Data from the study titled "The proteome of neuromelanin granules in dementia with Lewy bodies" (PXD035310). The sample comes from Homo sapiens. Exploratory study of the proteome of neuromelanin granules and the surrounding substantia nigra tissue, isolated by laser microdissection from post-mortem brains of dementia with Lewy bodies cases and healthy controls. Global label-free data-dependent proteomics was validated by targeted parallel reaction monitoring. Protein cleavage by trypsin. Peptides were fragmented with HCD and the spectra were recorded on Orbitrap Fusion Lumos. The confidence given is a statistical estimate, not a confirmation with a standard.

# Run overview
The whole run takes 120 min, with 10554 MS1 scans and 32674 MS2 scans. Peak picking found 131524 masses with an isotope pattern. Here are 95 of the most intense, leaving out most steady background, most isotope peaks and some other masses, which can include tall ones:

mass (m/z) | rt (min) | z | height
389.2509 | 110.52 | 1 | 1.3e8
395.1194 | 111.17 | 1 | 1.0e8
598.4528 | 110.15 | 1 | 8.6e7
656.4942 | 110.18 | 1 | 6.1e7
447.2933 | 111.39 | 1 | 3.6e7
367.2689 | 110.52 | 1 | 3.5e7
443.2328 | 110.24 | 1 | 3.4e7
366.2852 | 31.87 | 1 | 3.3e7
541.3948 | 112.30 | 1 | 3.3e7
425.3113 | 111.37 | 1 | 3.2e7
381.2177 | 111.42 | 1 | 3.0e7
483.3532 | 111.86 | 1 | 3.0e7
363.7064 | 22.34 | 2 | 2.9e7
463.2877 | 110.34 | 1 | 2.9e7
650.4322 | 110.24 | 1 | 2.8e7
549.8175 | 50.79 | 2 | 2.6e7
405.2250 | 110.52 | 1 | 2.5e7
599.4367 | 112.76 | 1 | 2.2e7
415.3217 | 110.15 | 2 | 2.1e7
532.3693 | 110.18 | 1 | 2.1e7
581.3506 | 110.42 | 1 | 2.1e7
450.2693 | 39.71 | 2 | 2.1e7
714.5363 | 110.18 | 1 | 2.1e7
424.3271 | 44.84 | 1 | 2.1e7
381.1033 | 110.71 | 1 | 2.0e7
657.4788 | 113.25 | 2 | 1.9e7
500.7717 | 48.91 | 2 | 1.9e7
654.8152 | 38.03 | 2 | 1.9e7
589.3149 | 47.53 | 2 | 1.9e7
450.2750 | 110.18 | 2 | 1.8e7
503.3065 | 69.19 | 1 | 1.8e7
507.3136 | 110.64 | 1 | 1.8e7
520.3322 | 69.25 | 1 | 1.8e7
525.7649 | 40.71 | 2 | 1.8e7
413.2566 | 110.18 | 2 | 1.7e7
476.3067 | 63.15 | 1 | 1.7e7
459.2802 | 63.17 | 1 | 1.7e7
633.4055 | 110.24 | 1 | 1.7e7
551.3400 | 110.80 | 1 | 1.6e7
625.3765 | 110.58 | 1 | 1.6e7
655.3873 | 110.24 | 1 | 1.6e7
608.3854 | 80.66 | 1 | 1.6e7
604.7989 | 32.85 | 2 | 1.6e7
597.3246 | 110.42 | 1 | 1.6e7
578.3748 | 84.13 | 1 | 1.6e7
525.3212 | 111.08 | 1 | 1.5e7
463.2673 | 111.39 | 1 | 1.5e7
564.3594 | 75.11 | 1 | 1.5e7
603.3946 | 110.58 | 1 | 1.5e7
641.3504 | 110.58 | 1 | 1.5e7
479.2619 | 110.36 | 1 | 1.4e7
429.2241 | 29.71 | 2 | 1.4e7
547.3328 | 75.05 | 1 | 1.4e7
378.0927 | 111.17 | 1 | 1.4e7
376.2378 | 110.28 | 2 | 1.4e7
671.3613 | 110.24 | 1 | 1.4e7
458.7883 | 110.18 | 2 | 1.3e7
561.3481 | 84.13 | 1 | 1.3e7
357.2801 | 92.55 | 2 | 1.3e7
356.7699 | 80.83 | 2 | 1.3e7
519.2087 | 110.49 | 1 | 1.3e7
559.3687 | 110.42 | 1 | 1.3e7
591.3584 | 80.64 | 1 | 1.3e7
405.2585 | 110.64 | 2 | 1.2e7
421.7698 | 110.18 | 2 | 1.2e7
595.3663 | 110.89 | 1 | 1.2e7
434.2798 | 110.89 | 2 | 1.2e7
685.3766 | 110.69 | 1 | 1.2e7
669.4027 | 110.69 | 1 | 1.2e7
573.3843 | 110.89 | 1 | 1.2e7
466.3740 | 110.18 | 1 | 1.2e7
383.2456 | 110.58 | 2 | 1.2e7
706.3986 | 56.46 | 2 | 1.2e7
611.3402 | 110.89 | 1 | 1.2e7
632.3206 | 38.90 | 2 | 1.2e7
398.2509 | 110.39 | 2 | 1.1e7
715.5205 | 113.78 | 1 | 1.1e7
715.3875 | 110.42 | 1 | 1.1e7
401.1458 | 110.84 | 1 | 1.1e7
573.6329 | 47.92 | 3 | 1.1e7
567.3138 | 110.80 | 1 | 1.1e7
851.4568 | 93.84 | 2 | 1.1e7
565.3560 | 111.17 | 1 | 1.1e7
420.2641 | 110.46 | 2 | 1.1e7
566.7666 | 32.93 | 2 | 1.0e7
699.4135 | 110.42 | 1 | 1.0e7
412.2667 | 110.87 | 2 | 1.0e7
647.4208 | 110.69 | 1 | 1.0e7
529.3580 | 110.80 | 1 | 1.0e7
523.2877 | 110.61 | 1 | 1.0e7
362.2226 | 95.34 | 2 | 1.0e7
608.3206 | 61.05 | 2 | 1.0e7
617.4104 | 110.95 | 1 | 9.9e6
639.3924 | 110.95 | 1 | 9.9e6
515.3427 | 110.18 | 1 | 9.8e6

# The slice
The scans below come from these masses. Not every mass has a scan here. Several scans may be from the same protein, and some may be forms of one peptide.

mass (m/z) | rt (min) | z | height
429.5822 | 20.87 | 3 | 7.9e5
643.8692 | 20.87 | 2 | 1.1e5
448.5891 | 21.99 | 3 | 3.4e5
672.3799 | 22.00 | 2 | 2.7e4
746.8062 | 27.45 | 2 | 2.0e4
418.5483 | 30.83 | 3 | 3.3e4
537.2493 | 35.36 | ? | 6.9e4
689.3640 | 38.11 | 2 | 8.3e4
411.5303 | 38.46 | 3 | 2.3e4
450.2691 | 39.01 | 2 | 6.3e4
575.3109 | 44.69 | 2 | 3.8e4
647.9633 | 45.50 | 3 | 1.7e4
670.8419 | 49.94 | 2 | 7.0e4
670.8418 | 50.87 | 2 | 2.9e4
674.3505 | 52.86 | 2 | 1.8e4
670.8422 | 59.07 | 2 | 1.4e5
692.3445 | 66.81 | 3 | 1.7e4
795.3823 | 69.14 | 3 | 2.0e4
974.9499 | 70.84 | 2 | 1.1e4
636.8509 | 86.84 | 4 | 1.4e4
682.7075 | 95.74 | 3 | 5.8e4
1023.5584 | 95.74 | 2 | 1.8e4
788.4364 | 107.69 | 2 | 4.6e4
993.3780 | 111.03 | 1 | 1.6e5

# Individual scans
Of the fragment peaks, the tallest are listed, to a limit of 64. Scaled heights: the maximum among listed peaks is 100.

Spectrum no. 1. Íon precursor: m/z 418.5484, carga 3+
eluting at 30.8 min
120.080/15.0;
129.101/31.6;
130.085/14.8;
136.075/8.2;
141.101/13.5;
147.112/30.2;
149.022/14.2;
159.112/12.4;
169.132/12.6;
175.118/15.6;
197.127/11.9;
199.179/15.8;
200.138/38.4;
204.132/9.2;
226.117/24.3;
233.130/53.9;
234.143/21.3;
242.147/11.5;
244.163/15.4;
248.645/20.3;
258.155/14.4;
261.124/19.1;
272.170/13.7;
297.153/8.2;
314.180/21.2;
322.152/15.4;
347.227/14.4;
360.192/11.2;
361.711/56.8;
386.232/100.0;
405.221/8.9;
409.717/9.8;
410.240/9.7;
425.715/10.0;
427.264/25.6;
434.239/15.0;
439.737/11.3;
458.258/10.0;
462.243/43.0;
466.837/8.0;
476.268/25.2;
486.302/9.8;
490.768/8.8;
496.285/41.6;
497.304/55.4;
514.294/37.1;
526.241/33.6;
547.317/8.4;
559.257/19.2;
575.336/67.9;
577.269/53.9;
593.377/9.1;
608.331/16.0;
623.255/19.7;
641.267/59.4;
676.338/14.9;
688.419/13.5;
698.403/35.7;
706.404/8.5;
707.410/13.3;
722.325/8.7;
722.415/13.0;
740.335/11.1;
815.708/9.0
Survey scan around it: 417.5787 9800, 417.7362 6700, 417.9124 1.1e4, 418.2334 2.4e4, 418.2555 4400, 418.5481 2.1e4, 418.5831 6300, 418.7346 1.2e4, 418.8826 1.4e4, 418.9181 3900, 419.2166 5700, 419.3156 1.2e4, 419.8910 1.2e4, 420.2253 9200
Matches:
1) KGQISVDGFM[Oxidation]R, probability 99%
Fragment annotation: 120.080 -> imm(F); 175.118 -> y1; 248.645 -> b5-H2O 2+; 258.155 -> y2-CH4SO; 297.153 -> b3-NH3; 314.180 -> b3; 322.152 -> y2; 405.221 -> y3-CH4SO; 410.240 -> b4-NH3; 427.264 -> b4; 462.243 -> y4-CH4SO; 486.302 -> a5; 496.285 -> b5-H2O; 514.294 -> b5; 526.241 -> y4; 577.269 -> y5-CH4SO; 623.255 -> y5-H2O; 641.267 -> y5; 676.338 -> y6-CH4SO; 722.325 -> y6-H2O; 740.335 -> y6

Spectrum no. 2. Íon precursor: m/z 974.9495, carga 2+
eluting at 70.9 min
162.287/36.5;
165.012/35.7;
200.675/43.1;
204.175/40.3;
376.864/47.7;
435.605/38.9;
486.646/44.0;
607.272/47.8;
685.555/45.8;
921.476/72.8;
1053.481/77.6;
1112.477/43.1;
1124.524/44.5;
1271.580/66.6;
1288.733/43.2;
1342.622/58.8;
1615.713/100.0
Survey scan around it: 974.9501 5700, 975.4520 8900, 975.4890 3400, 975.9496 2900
Matches:
1) [Carbamidomethyl]-LYGSEAFATDFQDSAAAK, probability 35%
Fragment annotation: 607.272 -> b5; 1053.481 -> y10; 1112.477 -> b10; 1124.524 -> y11; 1271.580 -> y12; 1342.622 -> y13; 1615.713 -> y16

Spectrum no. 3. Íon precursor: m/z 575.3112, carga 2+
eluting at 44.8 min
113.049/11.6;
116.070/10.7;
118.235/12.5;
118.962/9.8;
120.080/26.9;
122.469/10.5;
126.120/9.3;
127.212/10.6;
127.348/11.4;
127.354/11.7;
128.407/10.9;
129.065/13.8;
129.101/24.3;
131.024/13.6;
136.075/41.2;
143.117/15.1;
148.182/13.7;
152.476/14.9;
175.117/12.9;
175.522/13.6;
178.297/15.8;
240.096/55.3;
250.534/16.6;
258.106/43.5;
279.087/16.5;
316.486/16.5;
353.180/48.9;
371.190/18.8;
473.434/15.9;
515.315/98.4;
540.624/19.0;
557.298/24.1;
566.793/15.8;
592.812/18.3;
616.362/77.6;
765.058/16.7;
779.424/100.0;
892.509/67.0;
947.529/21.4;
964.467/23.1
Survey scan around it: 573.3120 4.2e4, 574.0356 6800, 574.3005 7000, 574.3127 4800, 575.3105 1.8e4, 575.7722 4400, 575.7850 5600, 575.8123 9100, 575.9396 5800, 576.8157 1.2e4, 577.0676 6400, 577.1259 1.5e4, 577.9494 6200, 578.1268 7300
Matches:
1) EQLYTPASLK, probability 90%
Fragment annotation: 129.101 -> y1-H2O; 136.075 -> imm(Y); 240.096 -> b2-H2O; 258.106 -> b2; 353.180 -> b3-H2O; 371.190 -> b3; 515.315 -> y5; 566.793 -> prec-NH3 2+; 616.362 -> y6; 779.424 -> y7; 892.509 -> y8

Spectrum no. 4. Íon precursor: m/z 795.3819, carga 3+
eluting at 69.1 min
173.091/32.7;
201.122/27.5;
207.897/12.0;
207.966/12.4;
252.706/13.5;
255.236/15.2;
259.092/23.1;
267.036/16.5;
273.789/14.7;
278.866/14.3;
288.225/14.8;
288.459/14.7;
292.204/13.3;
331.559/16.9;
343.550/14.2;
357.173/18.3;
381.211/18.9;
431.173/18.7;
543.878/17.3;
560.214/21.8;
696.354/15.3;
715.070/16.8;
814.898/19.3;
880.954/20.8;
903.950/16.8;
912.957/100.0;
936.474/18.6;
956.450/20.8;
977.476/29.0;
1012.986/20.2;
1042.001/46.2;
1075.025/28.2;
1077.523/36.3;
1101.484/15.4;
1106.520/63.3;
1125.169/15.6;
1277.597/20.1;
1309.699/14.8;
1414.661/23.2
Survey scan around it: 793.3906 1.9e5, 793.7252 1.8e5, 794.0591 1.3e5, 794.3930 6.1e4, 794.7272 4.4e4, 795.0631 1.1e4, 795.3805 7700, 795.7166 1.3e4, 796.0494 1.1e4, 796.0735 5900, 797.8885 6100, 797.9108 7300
Matches:
1) TAEEEPVITHGFTM[Oxidation]TTEISFK, probability 90%
Fragment annotation: 173.091 -> b2; 201.122 -> IS internal; 259.092 -> EE internal; 381.211 -> y3; 431.173 -> b4; 560.214 -> b5; 814.898 -> y14 2+; 880.954 -> y16-CH4SO 2+; 903.950 -> y16-H2O 2+; 912.957 -> y16 2+; 977.476 -> y17 2+; 1042.001 -> y18 2+; 1106.520 -> y19 2+; 1277.597 -> y11; 1414.661 -> y12

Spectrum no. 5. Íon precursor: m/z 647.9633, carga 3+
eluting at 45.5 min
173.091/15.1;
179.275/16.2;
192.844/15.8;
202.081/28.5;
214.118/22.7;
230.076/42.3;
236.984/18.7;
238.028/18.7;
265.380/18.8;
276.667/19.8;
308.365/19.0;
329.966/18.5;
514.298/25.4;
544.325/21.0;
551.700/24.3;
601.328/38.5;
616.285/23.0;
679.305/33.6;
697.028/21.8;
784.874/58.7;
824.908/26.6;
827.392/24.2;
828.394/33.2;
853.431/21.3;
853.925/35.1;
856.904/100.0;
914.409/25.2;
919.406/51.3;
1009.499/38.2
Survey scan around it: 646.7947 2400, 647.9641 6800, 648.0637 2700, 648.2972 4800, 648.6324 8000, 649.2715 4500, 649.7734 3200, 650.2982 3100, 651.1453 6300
Matches:
1) NDGSQERPYFM[Oxidation]SPELR, probability 90%
Fragment annotation: 202.081 -> a2; 230.076 -> b2; 514.298 -> y4; 601.328 -> y5; 784.874 -> y12 2+; 824.908 -> y14-CH4SO 2+; 828.394 -> y13 2+; 856.904 -> y14 2+; 914.409 -> y15 2+

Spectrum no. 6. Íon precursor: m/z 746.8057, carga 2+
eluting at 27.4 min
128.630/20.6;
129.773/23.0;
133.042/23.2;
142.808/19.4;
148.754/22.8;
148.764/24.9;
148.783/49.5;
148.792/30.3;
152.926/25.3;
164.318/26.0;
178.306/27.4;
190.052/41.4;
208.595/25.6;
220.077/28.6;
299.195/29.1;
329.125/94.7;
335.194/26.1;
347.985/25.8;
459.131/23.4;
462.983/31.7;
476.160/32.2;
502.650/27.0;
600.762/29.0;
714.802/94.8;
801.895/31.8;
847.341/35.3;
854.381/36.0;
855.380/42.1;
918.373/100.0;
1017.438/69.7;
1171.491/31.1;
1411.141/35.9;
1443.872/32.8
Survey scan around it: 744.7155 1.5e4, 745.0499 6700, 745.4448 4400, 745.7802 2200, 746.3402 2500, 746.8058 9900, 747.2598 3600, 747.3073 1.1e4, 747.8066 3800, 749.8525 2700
Matches:
1) C[Carbamidomethyl]PAM[Oxidation]VAYC[Carbamidomethyl]M[Oxidation]TTR, probability 90%
Fragment annotation: 133.042 -> a1; 329.125 -> b3; 476.160 -> b4; 714.802 -> prec-CH4SO 2+; 847.341 -> y6; 854.381 -> y7-CH4SO; 918.373 -> y7; 1017.438 -> y8

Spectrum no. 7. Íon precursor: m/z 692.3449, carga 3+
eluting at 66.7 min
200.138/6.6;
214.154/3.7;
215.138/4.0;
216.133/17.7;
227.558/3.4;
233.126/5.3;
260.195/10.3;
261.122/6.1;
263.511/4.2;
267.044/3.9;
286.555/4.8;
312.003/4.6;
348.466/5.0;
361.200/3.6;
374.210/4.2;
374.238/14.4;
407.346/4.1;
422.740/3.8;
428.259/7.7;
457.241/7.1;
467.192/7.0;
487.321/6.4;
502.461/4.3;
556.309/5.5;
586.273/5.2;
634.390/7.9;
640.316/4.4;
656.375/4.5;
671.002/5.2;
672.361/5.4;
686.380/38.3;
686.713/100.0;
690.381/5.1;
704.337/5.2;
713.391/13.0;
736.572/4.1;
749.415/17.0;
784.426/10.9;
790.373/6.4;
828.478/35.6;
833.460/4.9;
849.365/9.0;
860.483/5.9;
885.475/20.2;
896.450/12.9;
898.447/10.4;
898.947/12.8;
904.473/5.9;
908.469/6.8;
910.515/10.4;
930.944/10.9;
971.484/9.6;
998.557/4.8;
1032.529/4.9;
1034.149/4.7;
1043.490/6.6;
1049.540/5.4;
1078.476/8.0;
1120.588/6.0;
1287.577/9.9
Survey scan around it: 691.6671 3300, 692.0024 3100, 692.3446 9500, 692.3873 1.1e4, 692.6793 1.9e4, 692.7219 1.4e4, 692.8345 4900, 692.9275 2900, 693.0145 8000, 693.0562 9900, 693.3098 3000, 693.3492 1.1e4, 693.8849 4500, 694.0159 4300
Matches:
1) SKPYLTVDQM[Oxidation]M[Oxidation]DFINLK, probability 99%
Fragment annotation: 216.133 -> b2; 260.195 -> y2; 374.238 -> y3; 487.321 -> y4; 586.273 -> y9 2+; 634.390 -> y5; 672.361 -> b6-H2O; 690.381 -> b6; 749.415 -> y6; 896.450 -> y7; 904.473 -> b8; 1032.529 -> b9; 1043.490 -> y8

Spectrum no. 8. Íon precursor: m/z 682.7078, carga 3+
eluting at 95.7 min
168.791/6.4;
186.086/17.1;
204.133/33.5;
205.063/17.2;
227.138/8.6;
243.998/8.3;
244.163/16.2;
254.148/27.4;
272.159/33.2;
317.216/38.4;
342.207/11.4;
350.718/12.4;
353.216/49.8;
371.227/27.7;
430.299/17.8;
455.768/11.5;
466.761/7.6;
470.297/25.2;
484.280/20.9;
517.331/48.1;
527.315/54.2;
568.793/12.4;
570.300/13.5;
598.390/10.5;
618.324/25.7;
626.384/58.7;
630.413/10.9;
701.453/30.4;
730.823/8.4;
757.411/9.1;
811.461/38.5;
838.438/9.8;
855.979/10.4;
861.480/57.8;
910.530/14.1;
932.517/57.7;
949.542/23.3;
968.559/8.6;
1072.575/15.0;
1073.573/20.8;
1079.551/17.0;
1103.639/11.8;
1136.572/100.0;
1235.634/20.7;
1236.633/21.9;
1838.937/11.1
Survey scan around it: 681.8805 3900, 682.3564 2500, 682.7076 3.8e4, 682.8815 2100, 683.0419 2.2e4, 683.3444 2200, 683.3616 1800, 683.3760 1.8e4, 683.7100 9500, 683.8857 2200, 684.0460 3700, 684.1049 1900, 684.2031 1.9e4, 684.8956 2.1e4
Matches:
1) [Carbamidomethyl]-ITVVGVGQVGM[Oxidation]AC[Carbamidomethyl]AISILGK, probability 70%
Fragment annotation: 186.086 -> GQ internal; 204.133 -> y2; 205.063 -> GM[Oxidation] internal; 244.163 -> a2; 254.148 -> b2-H2O; 272.159 -> b2; 317.216 -> y3; 353.216 -> b3-H2O; 371.227 -> b3; 430.299 -> y4; 466.761 -> y9 2+; 470.297 -> b4; 517.331 -> y5; 527.315 -> b5; 568.793 -> y11 2+; 598.390 -> a6; 618.324 -> y12 2+; 626.384 -> b6; 630.413 -> y6; 701.453 -> y7; 811.461 -> b8; 838.438 -> y17 2+; 861.480 -> y8; 910.530 -> b9; 932.517 -> y9; 949.542 -> b10-H2O; 1072.575 -> y11-CH4SO; 1079.551 -> y10; 1136.572 -> y11; 1235.634 -> y12; 1236.633 -> y12 isotope

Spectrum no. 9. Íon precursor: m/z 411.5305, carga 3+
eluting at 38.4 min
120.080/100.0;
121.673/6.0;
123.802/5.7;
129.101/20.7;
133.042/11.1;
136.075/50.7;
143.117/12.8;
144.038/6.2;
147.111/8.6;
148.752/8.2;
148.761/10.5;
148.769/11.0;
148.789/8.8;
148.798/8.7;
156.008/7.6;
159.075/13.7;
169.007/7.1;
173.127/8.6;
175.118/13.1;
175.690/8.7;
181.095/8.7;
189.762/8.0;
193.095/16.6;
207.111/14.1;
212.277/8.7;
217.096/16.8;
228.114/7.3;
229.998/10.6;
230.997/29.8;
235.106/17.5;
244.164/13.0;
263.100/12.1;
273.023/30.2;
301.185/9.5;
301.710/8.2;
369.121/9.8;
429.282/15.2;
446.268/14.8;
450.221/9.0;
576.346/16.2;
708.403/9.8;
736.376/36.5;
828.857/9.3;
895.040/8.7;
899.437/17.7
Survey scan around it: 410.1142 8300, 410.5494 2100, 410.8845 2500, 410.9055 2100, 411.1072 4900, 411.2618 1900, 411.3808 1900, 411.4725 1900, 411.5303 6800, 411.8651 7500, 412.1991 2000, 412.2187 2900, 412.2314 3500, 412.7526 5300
Matches:
1) FDAYC[Carbamidomethyl]FK[Carbamidomethyl]PK, probability 75%
Fragment annotation: 120.080 -> imm(F); 129.101 -> y1-H2O; 133.042 -> imm(C(cam)); 136.075 -> imm(Y); 147.111 -> y1; 235.106 -> a2; 244.164 -> y2; 263.100 -> b2; 429.282 -> y3; 450.221 -> y6 2+; 576.346 -> y4; 736.376 -> y5; 899.437 -> y6

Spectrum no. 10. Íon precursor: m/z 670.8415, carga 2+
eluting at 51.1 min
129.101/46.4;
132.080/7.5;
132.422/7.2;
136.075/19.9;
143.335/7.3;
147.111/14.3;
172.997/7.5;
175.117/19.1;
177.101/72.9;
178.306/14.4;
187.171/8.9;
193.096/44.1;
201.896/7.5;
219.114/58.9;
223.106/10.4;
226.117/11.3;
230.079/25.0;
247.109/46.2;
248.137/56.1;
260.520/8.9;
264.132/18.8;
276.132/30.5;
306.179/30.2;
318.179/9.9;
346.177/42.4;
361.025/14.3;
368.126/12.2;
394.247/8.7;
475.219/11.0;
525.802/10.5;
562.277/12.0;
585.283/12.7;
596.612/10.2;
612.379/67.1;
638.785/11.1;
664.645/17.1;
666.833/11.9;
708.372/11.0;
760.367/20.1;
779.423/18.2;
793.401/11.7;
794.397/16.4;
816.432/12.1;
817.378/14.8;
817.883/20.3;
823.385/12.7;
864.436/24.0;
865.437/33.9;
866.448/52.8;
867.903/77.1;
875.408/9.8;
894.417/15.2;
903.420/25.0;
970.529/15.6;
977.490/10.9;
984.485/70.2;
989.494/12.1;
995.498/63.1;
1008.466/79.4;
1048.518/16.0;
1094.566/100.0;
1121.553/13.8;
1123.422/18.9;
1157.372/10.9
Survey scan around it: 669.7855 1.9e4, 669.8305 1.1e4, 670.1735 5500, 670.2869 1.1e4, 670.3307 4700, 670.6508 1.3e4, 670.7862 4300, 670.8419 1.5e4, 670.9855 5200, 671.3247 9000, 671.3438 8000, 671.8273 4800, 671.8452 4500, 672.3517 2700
Matches:
1) M[Oxidation]VVESAYE[Carbamidomethyl]VIK, probability 70%
Fragment annotation: 129.101 -> y1-H2O; 136.075 -> imm(Y); 147.111 -> y1; 219.114 -> a2; 247.109 -> b2; 318.179 -> a3; 346.177 -> b3; 475.219 -> b4; 779.423 -> y6; 866.448 -> y7; 977.490 -> y8-H2O; 995.498 -> y8; 1094.566 -> y9

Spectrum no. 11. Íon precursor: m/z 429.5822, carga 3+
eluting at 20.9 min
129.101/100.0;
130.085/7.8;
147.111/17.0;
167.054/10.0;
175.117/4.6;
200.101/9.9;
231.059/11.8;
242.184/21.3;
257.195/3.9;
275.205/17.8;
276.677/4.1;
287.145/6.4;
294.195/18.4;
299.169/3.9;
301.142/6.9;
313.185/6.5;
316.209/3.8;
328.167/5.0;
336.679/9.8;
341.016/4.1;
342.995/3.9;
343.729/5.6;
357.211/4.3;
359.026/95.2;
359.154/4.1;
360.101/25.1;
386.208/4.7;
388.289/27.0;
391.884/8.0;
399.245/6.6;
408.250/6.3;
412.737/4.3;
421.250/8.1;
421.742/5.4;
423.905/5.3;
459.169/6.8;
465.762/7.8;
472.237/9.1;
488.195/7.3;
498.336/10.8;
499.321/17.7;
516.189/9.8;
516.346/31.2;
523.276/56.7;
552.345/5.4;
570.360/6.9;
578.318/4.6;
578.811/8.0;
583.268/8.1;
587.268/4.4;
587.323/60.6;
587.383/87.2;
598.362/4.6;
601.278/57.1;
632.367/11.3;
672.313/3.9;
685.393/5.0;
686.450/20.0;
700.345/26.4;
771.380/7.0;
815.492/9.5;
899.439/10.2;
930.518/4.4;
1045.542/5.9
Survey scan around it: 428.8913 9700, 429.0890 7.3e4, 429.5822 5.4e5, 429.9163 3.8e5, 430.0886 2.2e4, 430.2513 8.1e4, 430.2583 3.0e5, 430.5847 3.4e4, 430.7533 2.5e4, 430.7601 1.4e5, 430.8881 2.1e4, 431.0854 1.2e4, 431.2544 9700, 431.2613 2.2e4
Matches:
1) LKDDEVAQLKK, probability 99%
Fragment annotation: 129.101 -> y1-H2O; 130.085 -> y1-NH3; 147.111 -> y1; 200.101 -> AQ internal; 231.059 -> DD internal; 242.184 -> b2; 257.195 -> y2-H2O; 275.205 -> y2; 294.195 -> y5 2+; 299.169 -> VAQ internal; 301.142 -> b5 2+; 313.185 -> AQL internal; 343.729 -> y6 2+; 357.211 -> b3; 359.154 -> KDD internal; 360.101 -> DDE internal; 388.289 -> y3; 391.884 -> y10 3+; 399.245 -> y7-H2O 2+; 408.250 -> y7 2+; 423.905 -> prec-NH3 3+; 459.169 -> DDEV internal; 465.762 -> y8 2+; 472.237 -> b4; 488.195 -> KDDE internal; 498.336 -> y4-H2O; 499.321 -> y4-NH3; 516.346 -> y4; 523.276 -> y9 2+; 570.360 -> y5-NH3; 578.318 -> y10-H2O 2+; 578.811 -> y10-NH3 2+; 583.268 -> b5-H2O; 587.323 -> y10 2+; 587.383 -> y5; 601.278 -> b5; 686.450 -> y6; 700.345 -> b6; 771.380 -> b7; 815.492 -> y7; 899.439 -> b8; 930.518 -> y8; 1045.542 -> y9

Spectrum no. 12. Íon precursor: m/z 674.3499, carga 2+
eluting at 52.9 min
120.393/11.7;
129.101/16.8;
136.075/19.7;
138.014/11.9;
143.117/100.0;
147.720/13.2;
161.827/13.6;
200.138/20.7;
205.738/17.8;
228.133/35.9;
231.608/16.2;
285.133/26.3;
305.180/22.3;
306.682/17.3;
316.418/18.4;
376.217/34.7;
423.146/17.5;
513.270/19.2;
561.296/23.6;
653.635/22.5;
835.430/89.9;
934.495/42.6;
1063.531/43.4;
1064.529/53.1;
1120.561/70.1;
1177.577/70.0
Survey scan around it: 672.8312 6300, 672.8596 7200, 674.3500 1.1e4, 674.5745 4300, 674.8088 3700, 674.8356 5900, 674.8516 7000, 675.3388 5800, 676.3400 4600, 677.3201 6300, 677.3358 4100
Matches:
1) [Carbamidomethyl]-LGGEVSC[Carbamidomethyl]LVAGTK, probability 65%
Fragment annotation: 129.101 -> y1-H2O; 143.117 -> a1; 200.138 -> a2; 228.133 -> b2; 305.180 -> y3; 376.217 -> y4; 835.430 -> y8; 934.495 -> y9; 1063.531 -> y10; 1064.529 -> y10 isotope; 1120.561 -> y11; 1177.577 -> y12

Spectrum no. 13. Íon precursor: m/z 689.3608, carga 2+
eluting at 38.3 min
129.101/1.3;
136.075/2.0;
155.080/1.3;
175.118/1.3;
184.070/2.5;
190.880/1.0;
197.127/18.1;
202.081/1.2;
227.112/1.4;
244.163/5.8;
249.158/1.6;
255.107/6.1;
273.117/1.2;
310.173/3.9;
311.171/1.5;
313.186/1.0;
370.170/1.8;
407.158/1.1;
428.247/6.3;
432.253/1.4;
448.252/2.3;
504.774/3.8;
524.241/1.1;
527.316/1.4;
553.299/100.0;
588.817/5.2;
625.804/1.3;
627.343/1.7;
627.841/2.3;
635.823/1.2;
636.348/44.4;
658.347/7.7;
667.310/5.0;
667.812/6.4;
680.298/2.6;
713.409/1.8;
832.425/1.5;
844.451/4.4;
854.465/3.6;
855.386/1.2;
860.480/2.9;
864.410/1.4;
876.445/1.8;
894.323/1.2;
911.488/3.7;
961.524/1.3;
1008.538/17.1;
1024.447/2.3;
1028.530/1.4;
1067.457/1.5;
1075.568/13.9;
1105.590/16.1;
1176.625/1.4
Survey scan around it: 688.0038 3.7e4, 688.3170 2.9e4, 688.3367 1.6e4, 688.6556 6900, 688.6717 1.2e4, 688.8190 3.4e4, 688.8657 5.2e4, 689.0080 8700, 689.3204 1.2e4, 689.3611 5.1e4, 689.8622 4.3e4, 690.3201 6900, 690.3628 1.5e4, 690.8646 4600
Matches:
1) [Carbamidomethyl]-GSAPPGPVPEGSIR, probability 65%
Fragment annotation: 155.080 -> PG internal; 175.118 -> y1; 184.070 -> b2-H2O; 197.127 -> PV internal; 202.081 -> b2; 255.107 -> b3-H2O; 273.117 -> b3; 370.170 -> b4; 432.253 -> y4; 448.252 -> PPGPV internal; 504.774 -> y10 2+; 524.241 -> b6; 553.299 -> y11 2+; 588.817 -> y12 2+; 658.347 -> y6; 854.465 -> y8; 911.488 -> y9; 1008.538 -> y10; 1105.590 -> y11; 1176.625 -> y12

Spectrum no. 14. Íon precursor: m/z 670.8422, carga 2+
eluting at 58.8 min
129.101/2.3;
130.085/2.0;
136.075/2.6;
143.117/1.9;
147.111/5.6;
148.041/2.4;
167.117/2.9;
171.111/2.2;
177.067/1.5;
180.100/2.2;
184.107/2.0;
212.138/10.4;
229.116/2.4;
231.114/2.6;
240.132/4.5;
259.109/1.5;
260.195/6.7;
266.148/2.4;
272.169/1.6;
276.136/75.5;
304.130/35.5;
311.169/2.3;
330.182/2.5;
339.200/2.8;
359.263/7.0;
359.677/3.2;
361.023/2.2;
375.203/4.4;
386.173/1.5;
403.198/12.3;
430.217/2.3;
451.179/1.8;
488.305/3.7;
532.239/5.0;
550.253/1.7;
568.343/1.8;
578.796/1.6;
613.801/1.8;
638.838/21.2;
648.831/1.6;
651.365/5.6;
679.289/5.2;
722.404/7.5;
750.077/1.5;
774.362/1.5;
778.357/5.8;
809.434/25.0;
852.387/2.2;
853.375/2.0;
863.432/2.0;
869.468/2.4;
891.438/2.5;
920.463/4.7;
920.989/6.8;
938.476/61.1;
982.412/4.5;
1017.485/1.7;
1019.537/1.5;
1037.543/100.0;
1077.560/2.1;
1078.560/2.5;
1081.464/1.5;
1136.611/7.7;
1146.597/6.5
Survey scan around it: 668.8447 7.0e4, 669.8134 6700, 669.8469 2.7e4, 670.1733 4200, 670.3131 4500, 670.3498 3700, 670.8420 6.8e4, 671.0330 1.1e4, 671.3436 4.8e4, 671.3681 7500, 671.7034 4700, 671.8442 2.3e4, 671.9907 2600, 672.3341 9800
Matches:
1) [Carbamidomethyl]-M[Oxidation]VVESAYEVIK, probability 90%
Fragment annotation: 129.101 -> y1-H2O; 130.085 -> y1-NH3; 136.075 -> imm(Y); 147.111 -> y1; 177.067 -> a1; 229.116 -> VE internal; 240.132 -> b2-CH4SO; 260.195 -> y2; 276.136 -> a2; 304.130 -> b2; 339.200 -> b3-CH4SO; 359.263 -> y3; 375.203 -> a3; 403.198 -> b3; 451.179 -> ESAY internal; 488.305 -> y4; 532.239 -> b4; 638.838 -> prec-CH4SO 2+; 651.365 -> y5; 722.404 -> y6; 809.434 -> y7; 853.375 -> b7; 920.463 -> y8-H2O; 938.476 -> y8; 982.412 -> b8; 1017.485 -> b9-CH4SO; 1019.537 -> y9-H2O; 1037.543 -> y9; 1136.611 -> y10

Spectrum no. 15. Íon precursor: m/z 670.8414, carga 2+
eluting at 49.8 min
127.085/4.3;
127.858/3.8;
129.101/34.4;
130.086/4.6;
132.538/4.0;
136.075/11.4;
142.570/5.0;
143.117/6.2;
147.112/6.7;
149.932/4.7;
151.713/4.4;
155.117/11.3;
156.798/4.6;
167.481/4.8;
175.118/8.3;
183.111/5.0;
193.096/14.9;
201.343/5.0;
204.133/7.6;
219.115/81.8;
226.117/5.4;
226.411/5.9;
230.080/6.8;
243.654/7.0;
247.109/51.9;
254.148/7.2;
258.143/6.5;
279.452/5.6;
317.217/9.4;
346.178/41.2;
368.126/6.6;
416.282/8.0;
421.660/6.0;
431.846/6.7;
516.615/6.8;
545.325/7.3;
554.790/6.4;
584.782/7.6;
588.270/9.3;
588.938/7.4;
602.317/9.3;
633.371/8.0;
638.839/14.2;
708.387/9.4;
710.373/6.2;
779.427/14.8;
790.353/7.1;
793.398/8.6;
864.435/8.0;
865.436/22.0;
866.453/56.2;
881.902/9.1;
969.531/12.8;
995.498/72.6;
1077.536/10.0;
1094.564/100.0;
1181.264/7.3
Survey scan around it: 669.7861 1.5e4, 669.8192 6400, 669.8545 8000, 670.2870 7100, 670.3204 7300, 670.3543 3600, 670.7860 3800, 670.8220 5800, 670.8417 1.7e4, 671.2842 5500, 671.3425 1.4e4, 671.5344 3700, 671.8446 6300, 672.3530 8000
Matches: not identified

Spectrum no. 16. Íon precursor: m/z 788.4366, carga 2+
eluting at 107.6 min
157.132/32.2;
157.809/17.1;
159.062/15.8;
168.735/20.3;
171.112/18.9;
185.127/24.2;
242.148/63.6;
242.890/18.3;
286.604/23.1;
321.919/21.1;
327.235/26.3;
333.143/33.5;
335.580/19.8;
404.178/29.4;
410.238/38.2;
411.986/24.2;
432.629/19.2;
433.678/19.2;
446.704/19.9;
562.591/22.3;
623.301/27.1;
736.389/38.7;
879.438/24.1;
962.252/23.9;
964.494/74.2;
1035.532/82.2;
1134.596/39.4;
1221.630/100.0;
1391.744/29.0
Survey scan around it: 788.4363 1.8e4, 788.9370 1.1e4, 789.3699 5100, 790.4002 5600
Matches:
1) AIGLSVADLIESM[Oxidation]LK, probability 99%
Fragment annotation: 157.132 -> a2; 171.112 -> IG internal; 185.127 -> b2; 242.148 -> b3; 623.301 -> y5; 736.389 -> y6; 964.494 -> y8; 1035.532 -> y9; 1134.596 -> y10; 1221.630 -> y11; 1391.744 -> y13

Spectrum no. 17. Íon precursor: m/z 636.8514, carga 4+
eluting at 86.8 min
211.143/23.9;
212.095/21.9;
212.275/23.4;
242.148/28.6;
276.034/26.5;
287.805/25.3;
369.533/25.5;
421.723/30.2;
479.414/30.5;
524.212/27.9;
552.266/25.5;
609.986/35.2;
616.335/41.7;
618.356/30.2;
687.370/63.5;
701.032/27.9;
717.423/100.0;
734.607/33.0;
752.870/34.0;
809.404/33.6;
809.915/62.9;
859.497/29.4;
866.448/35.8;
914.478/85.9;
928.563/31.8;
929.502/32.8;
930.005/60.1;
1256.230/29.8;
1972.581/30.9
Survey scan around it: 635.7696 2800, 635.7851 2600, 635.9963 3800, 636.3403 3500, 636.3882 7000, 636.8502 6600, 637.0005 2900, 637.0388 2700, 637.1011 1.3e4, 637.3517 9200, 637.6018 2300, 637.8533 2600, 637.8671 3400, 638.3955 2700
Matches:
1) KIQFTVPLLEPHLDPEAAEQIR, probability 90%
Fragment annotation: 211.143 -> PL internal; 242.148 -> IQ internal; 609.986 -> y16 3+; 616.335 -> y5; 618.356 -> b5; 687.370 -> y6; 717.423 -> b6; 752.870 -> y13 2+; 809.404 -> y14 2+; 914.478 -> y16 2+; 929.502 -> b16 2+; 930.005 -> b16 2+ isotope

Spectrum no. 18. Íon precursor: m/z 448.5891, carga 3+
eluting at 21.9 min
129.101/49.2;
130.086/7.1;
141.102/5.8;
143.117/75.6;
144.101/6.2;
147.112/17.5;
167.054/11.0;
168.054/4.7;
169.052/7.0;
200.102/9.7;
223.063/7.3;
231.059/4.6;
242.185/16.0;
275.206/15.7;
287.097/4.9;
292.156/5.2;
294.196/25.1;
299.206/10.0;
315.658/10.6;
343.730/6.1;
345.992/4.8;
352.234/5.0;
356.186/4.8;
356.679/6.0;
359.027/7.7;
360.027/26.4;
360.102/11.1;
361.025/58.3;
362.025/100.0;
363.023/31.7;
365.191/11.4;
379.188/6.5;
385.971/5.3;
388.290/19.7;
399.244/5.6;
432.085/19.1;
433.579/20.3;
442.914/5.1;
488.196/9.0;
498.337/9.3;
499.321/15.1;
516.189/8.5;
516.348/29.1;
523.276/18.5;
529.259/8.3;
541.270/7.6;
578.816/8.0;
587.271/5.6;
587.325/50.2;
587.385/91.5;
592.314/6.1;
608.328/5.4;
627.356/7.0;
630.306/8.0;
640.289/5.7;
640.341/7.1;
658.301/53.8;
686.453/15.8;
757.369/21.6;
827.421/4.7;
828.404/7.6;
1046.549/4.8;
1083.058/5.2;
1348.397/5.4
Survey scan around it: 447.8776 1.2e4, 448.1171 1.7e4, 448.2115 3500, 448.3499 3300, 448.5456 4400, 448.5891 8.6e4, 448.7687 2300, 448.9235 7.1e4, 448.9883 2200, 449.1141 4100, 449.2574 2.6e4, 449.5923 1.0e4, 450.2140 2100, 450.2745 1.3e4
Against scan 11, this peptide measures about 57.02 Da heavier. The peaks in common include that scan's y3, y4, y5, y5 2+, y6, y6 2+, y9 2+ and y10 2+. Moved by the same mass: that scan's b2 to 299.206, b4 to 529.259, b5 to 658.301, b6 to 757.369, b7 to 828.404.
Matches:
1) [Carbamidomethyl]-LKDDEVAQLKK, probability 85%
Fragment annotation: 129.101 -> y1-H2O; 130.086 -> y1-NH3; 141.102 -> b2-H2O 2+; 143.117 -> a1; 147.112 -> y1; 200.102 -> AQ internal; 231.059 -> DD internal; 242.185 -> LK internal; 275.206 -> y2; 294.196 -> y5 2+; 299.206 -> b2; 343.730 -> y6 2+; 360.102 -> DDE internal; 379.188 -> b6 2+; 388.290 -> y3; 399.244 -> y7-H2O 2+; 442.914 -> prec-NH3 3+; 488.196 -> KDDE internal; 498.337 -> y4-H2O; 499.321 -> y4-NH3; 516.348 -> y4; 523.276 -> y9 2+; 529.259 -> b4; 578.816 -> y10-NH3 2+; 587.325 -> y10 2+; 587.385 -> y5; 630.306 -> a5; 640.289 -> b5-H2O; 658.301 -> b5; 686.453 -> y6; 757.369 -> b6; 828.404 -> b7

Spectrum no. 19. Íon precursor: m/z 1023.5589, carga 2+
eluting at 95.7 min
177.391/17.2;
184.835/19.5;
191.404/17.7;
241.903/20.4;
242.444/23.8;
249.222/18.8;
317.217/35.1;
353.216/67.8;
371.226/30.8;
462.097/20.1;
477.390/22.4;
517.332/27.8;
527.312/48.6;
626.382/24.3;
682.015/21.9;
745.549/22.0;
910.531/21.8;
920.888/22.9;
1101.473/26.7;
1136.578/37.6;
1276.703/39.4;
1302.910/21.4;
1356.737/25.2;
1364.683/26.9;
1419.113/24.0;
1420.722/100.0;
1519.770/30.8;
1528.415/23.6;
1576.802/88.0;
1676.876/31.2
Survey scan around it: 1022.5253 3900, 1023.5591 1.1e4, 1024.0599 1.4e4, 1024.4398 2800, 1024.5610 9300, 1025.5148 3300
Matches:
1) [Carbamidomethyl]-ITVVGVGQVGM[Oxidation]AC[Carbamidomethyl]AISILGK, probability 35%
Fragment annotation: 317.217 -> y3; 353.216 -> b3-H2O; 371.226 -> b3; 517.332 -> y5; 527.312 -> b5; 626.382 -> b6; 910.531 -> b9; 1136.578 -> y11; 1420.722 -> y14; 1519.770 -> y15; 1576.802 -> y16

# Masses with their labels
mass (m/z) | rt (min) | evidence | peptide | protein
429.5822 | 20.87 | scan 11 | LKDDEVAQLKK | LDHB
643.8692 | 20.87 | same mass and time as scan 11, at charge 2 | LKDDEVAQLKK | LDHB
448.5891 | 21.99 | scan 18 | [Carbamidomethyl]-LKDDEVAQLKK | LDHB
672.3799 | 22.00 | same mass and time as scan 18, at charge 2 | [Carbamidomethyl]-LKDDEVAQLKK | LDHB
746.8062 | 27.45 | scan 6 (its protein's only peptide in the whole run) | C[Carbamidomethyl]PAM[Oxidation]VAYC[Carbamidomethyl]M[Oxidation]TTR | LYNX1 (rests on one peptide)
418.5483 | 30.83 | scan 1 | KGQISVDGFM[Oxidation]R | PLCB1
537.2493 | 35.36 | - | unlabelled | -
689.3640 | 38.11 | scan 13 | [Carbamidomethyl]-GSAPPGPVPEGSIR (uncertain) | GSTO1, if the peptide is right
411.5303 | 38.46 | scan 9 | FDAYC[Carbamidomethyl]FK[Carbamidomethyl]PK (uncertain) | VCAN, if the peptide is right
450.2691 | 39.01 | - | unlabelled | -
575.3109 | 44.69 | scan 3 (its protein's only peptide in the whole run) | EQLYTPASLK | CD200 (rests on one peptide)
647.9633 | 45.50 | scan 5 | NDGSQERPYFM[Oxidation]SPELR | SLC44A2
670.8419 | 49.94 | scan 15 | unlabelled | -
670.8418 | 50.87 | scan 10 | M[Oxidation]VVESAYE[Carbamidomethyl]VIK (uncertain) | LDHB, if the peptide is right
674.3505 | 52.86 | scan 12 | [Carbamidomethyl]-LGGEVSC[Carbamidomethyl]LVAGTK (uncertain) | ETFA, if the peptide is right
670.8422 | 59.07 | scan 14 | [Carbamidomethyl]-M[Oxidation]VVESAYEVIK | LDHB
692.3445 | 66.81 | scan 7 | SKPYLTVDQM[Oxidation]M[Oxidation]DFINLK | PLCB1
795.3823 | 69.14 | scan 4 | TAEEEPVITHGFTM[Oxidation]TTEISFK | PLCB1
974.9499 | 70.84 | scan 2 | [Carbamidomethyl]-LYGSEAFATDFQDSAAAK (only a guess) | SERPINA3, if the peptide is right
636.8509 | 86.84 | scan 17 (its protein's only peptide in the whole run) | KIQFTVPLLEPHLDPEAAEQIR | PPP1R1A (rests on one peptide)
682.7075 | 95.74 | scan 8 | [Carbamidomethyl]-ITVVGVGQVGM[Oxidation]AC[Carbamidomethyl]AISILGK (uncertain) | LDHB, if the peptide is right
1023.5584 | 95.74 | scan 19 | [Carbamidomethyl]-ITVVGVGQVGM[Oxidation]AC[Carbamidomethyl]AISILGK (only a guess) | LDHB, if the peptide is right
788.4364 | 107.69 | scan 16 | AIGLSVADLIESM[Oxidation]LK | LDHB
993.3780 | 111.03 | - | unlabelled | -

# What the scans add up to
- Scans 1, 4 and 7: 3 peptides of 1-phosphatidylinositol 4,5-bisphosphate phosphodiesterase beta-1 (PLCB1, Q9NQ66). These scans cover residues 236-252, 287-297 and 369-389 of its 1216 residues.
- Scans 11, 14, 16 and 18: 3 peptides of L-lactate dehydrogenase B chain (LDHB, P07195). These scans cover residues 234-244, 252-266 and 309-319 of its 334 residues. Scans 8, 10 and 19 may belong here too.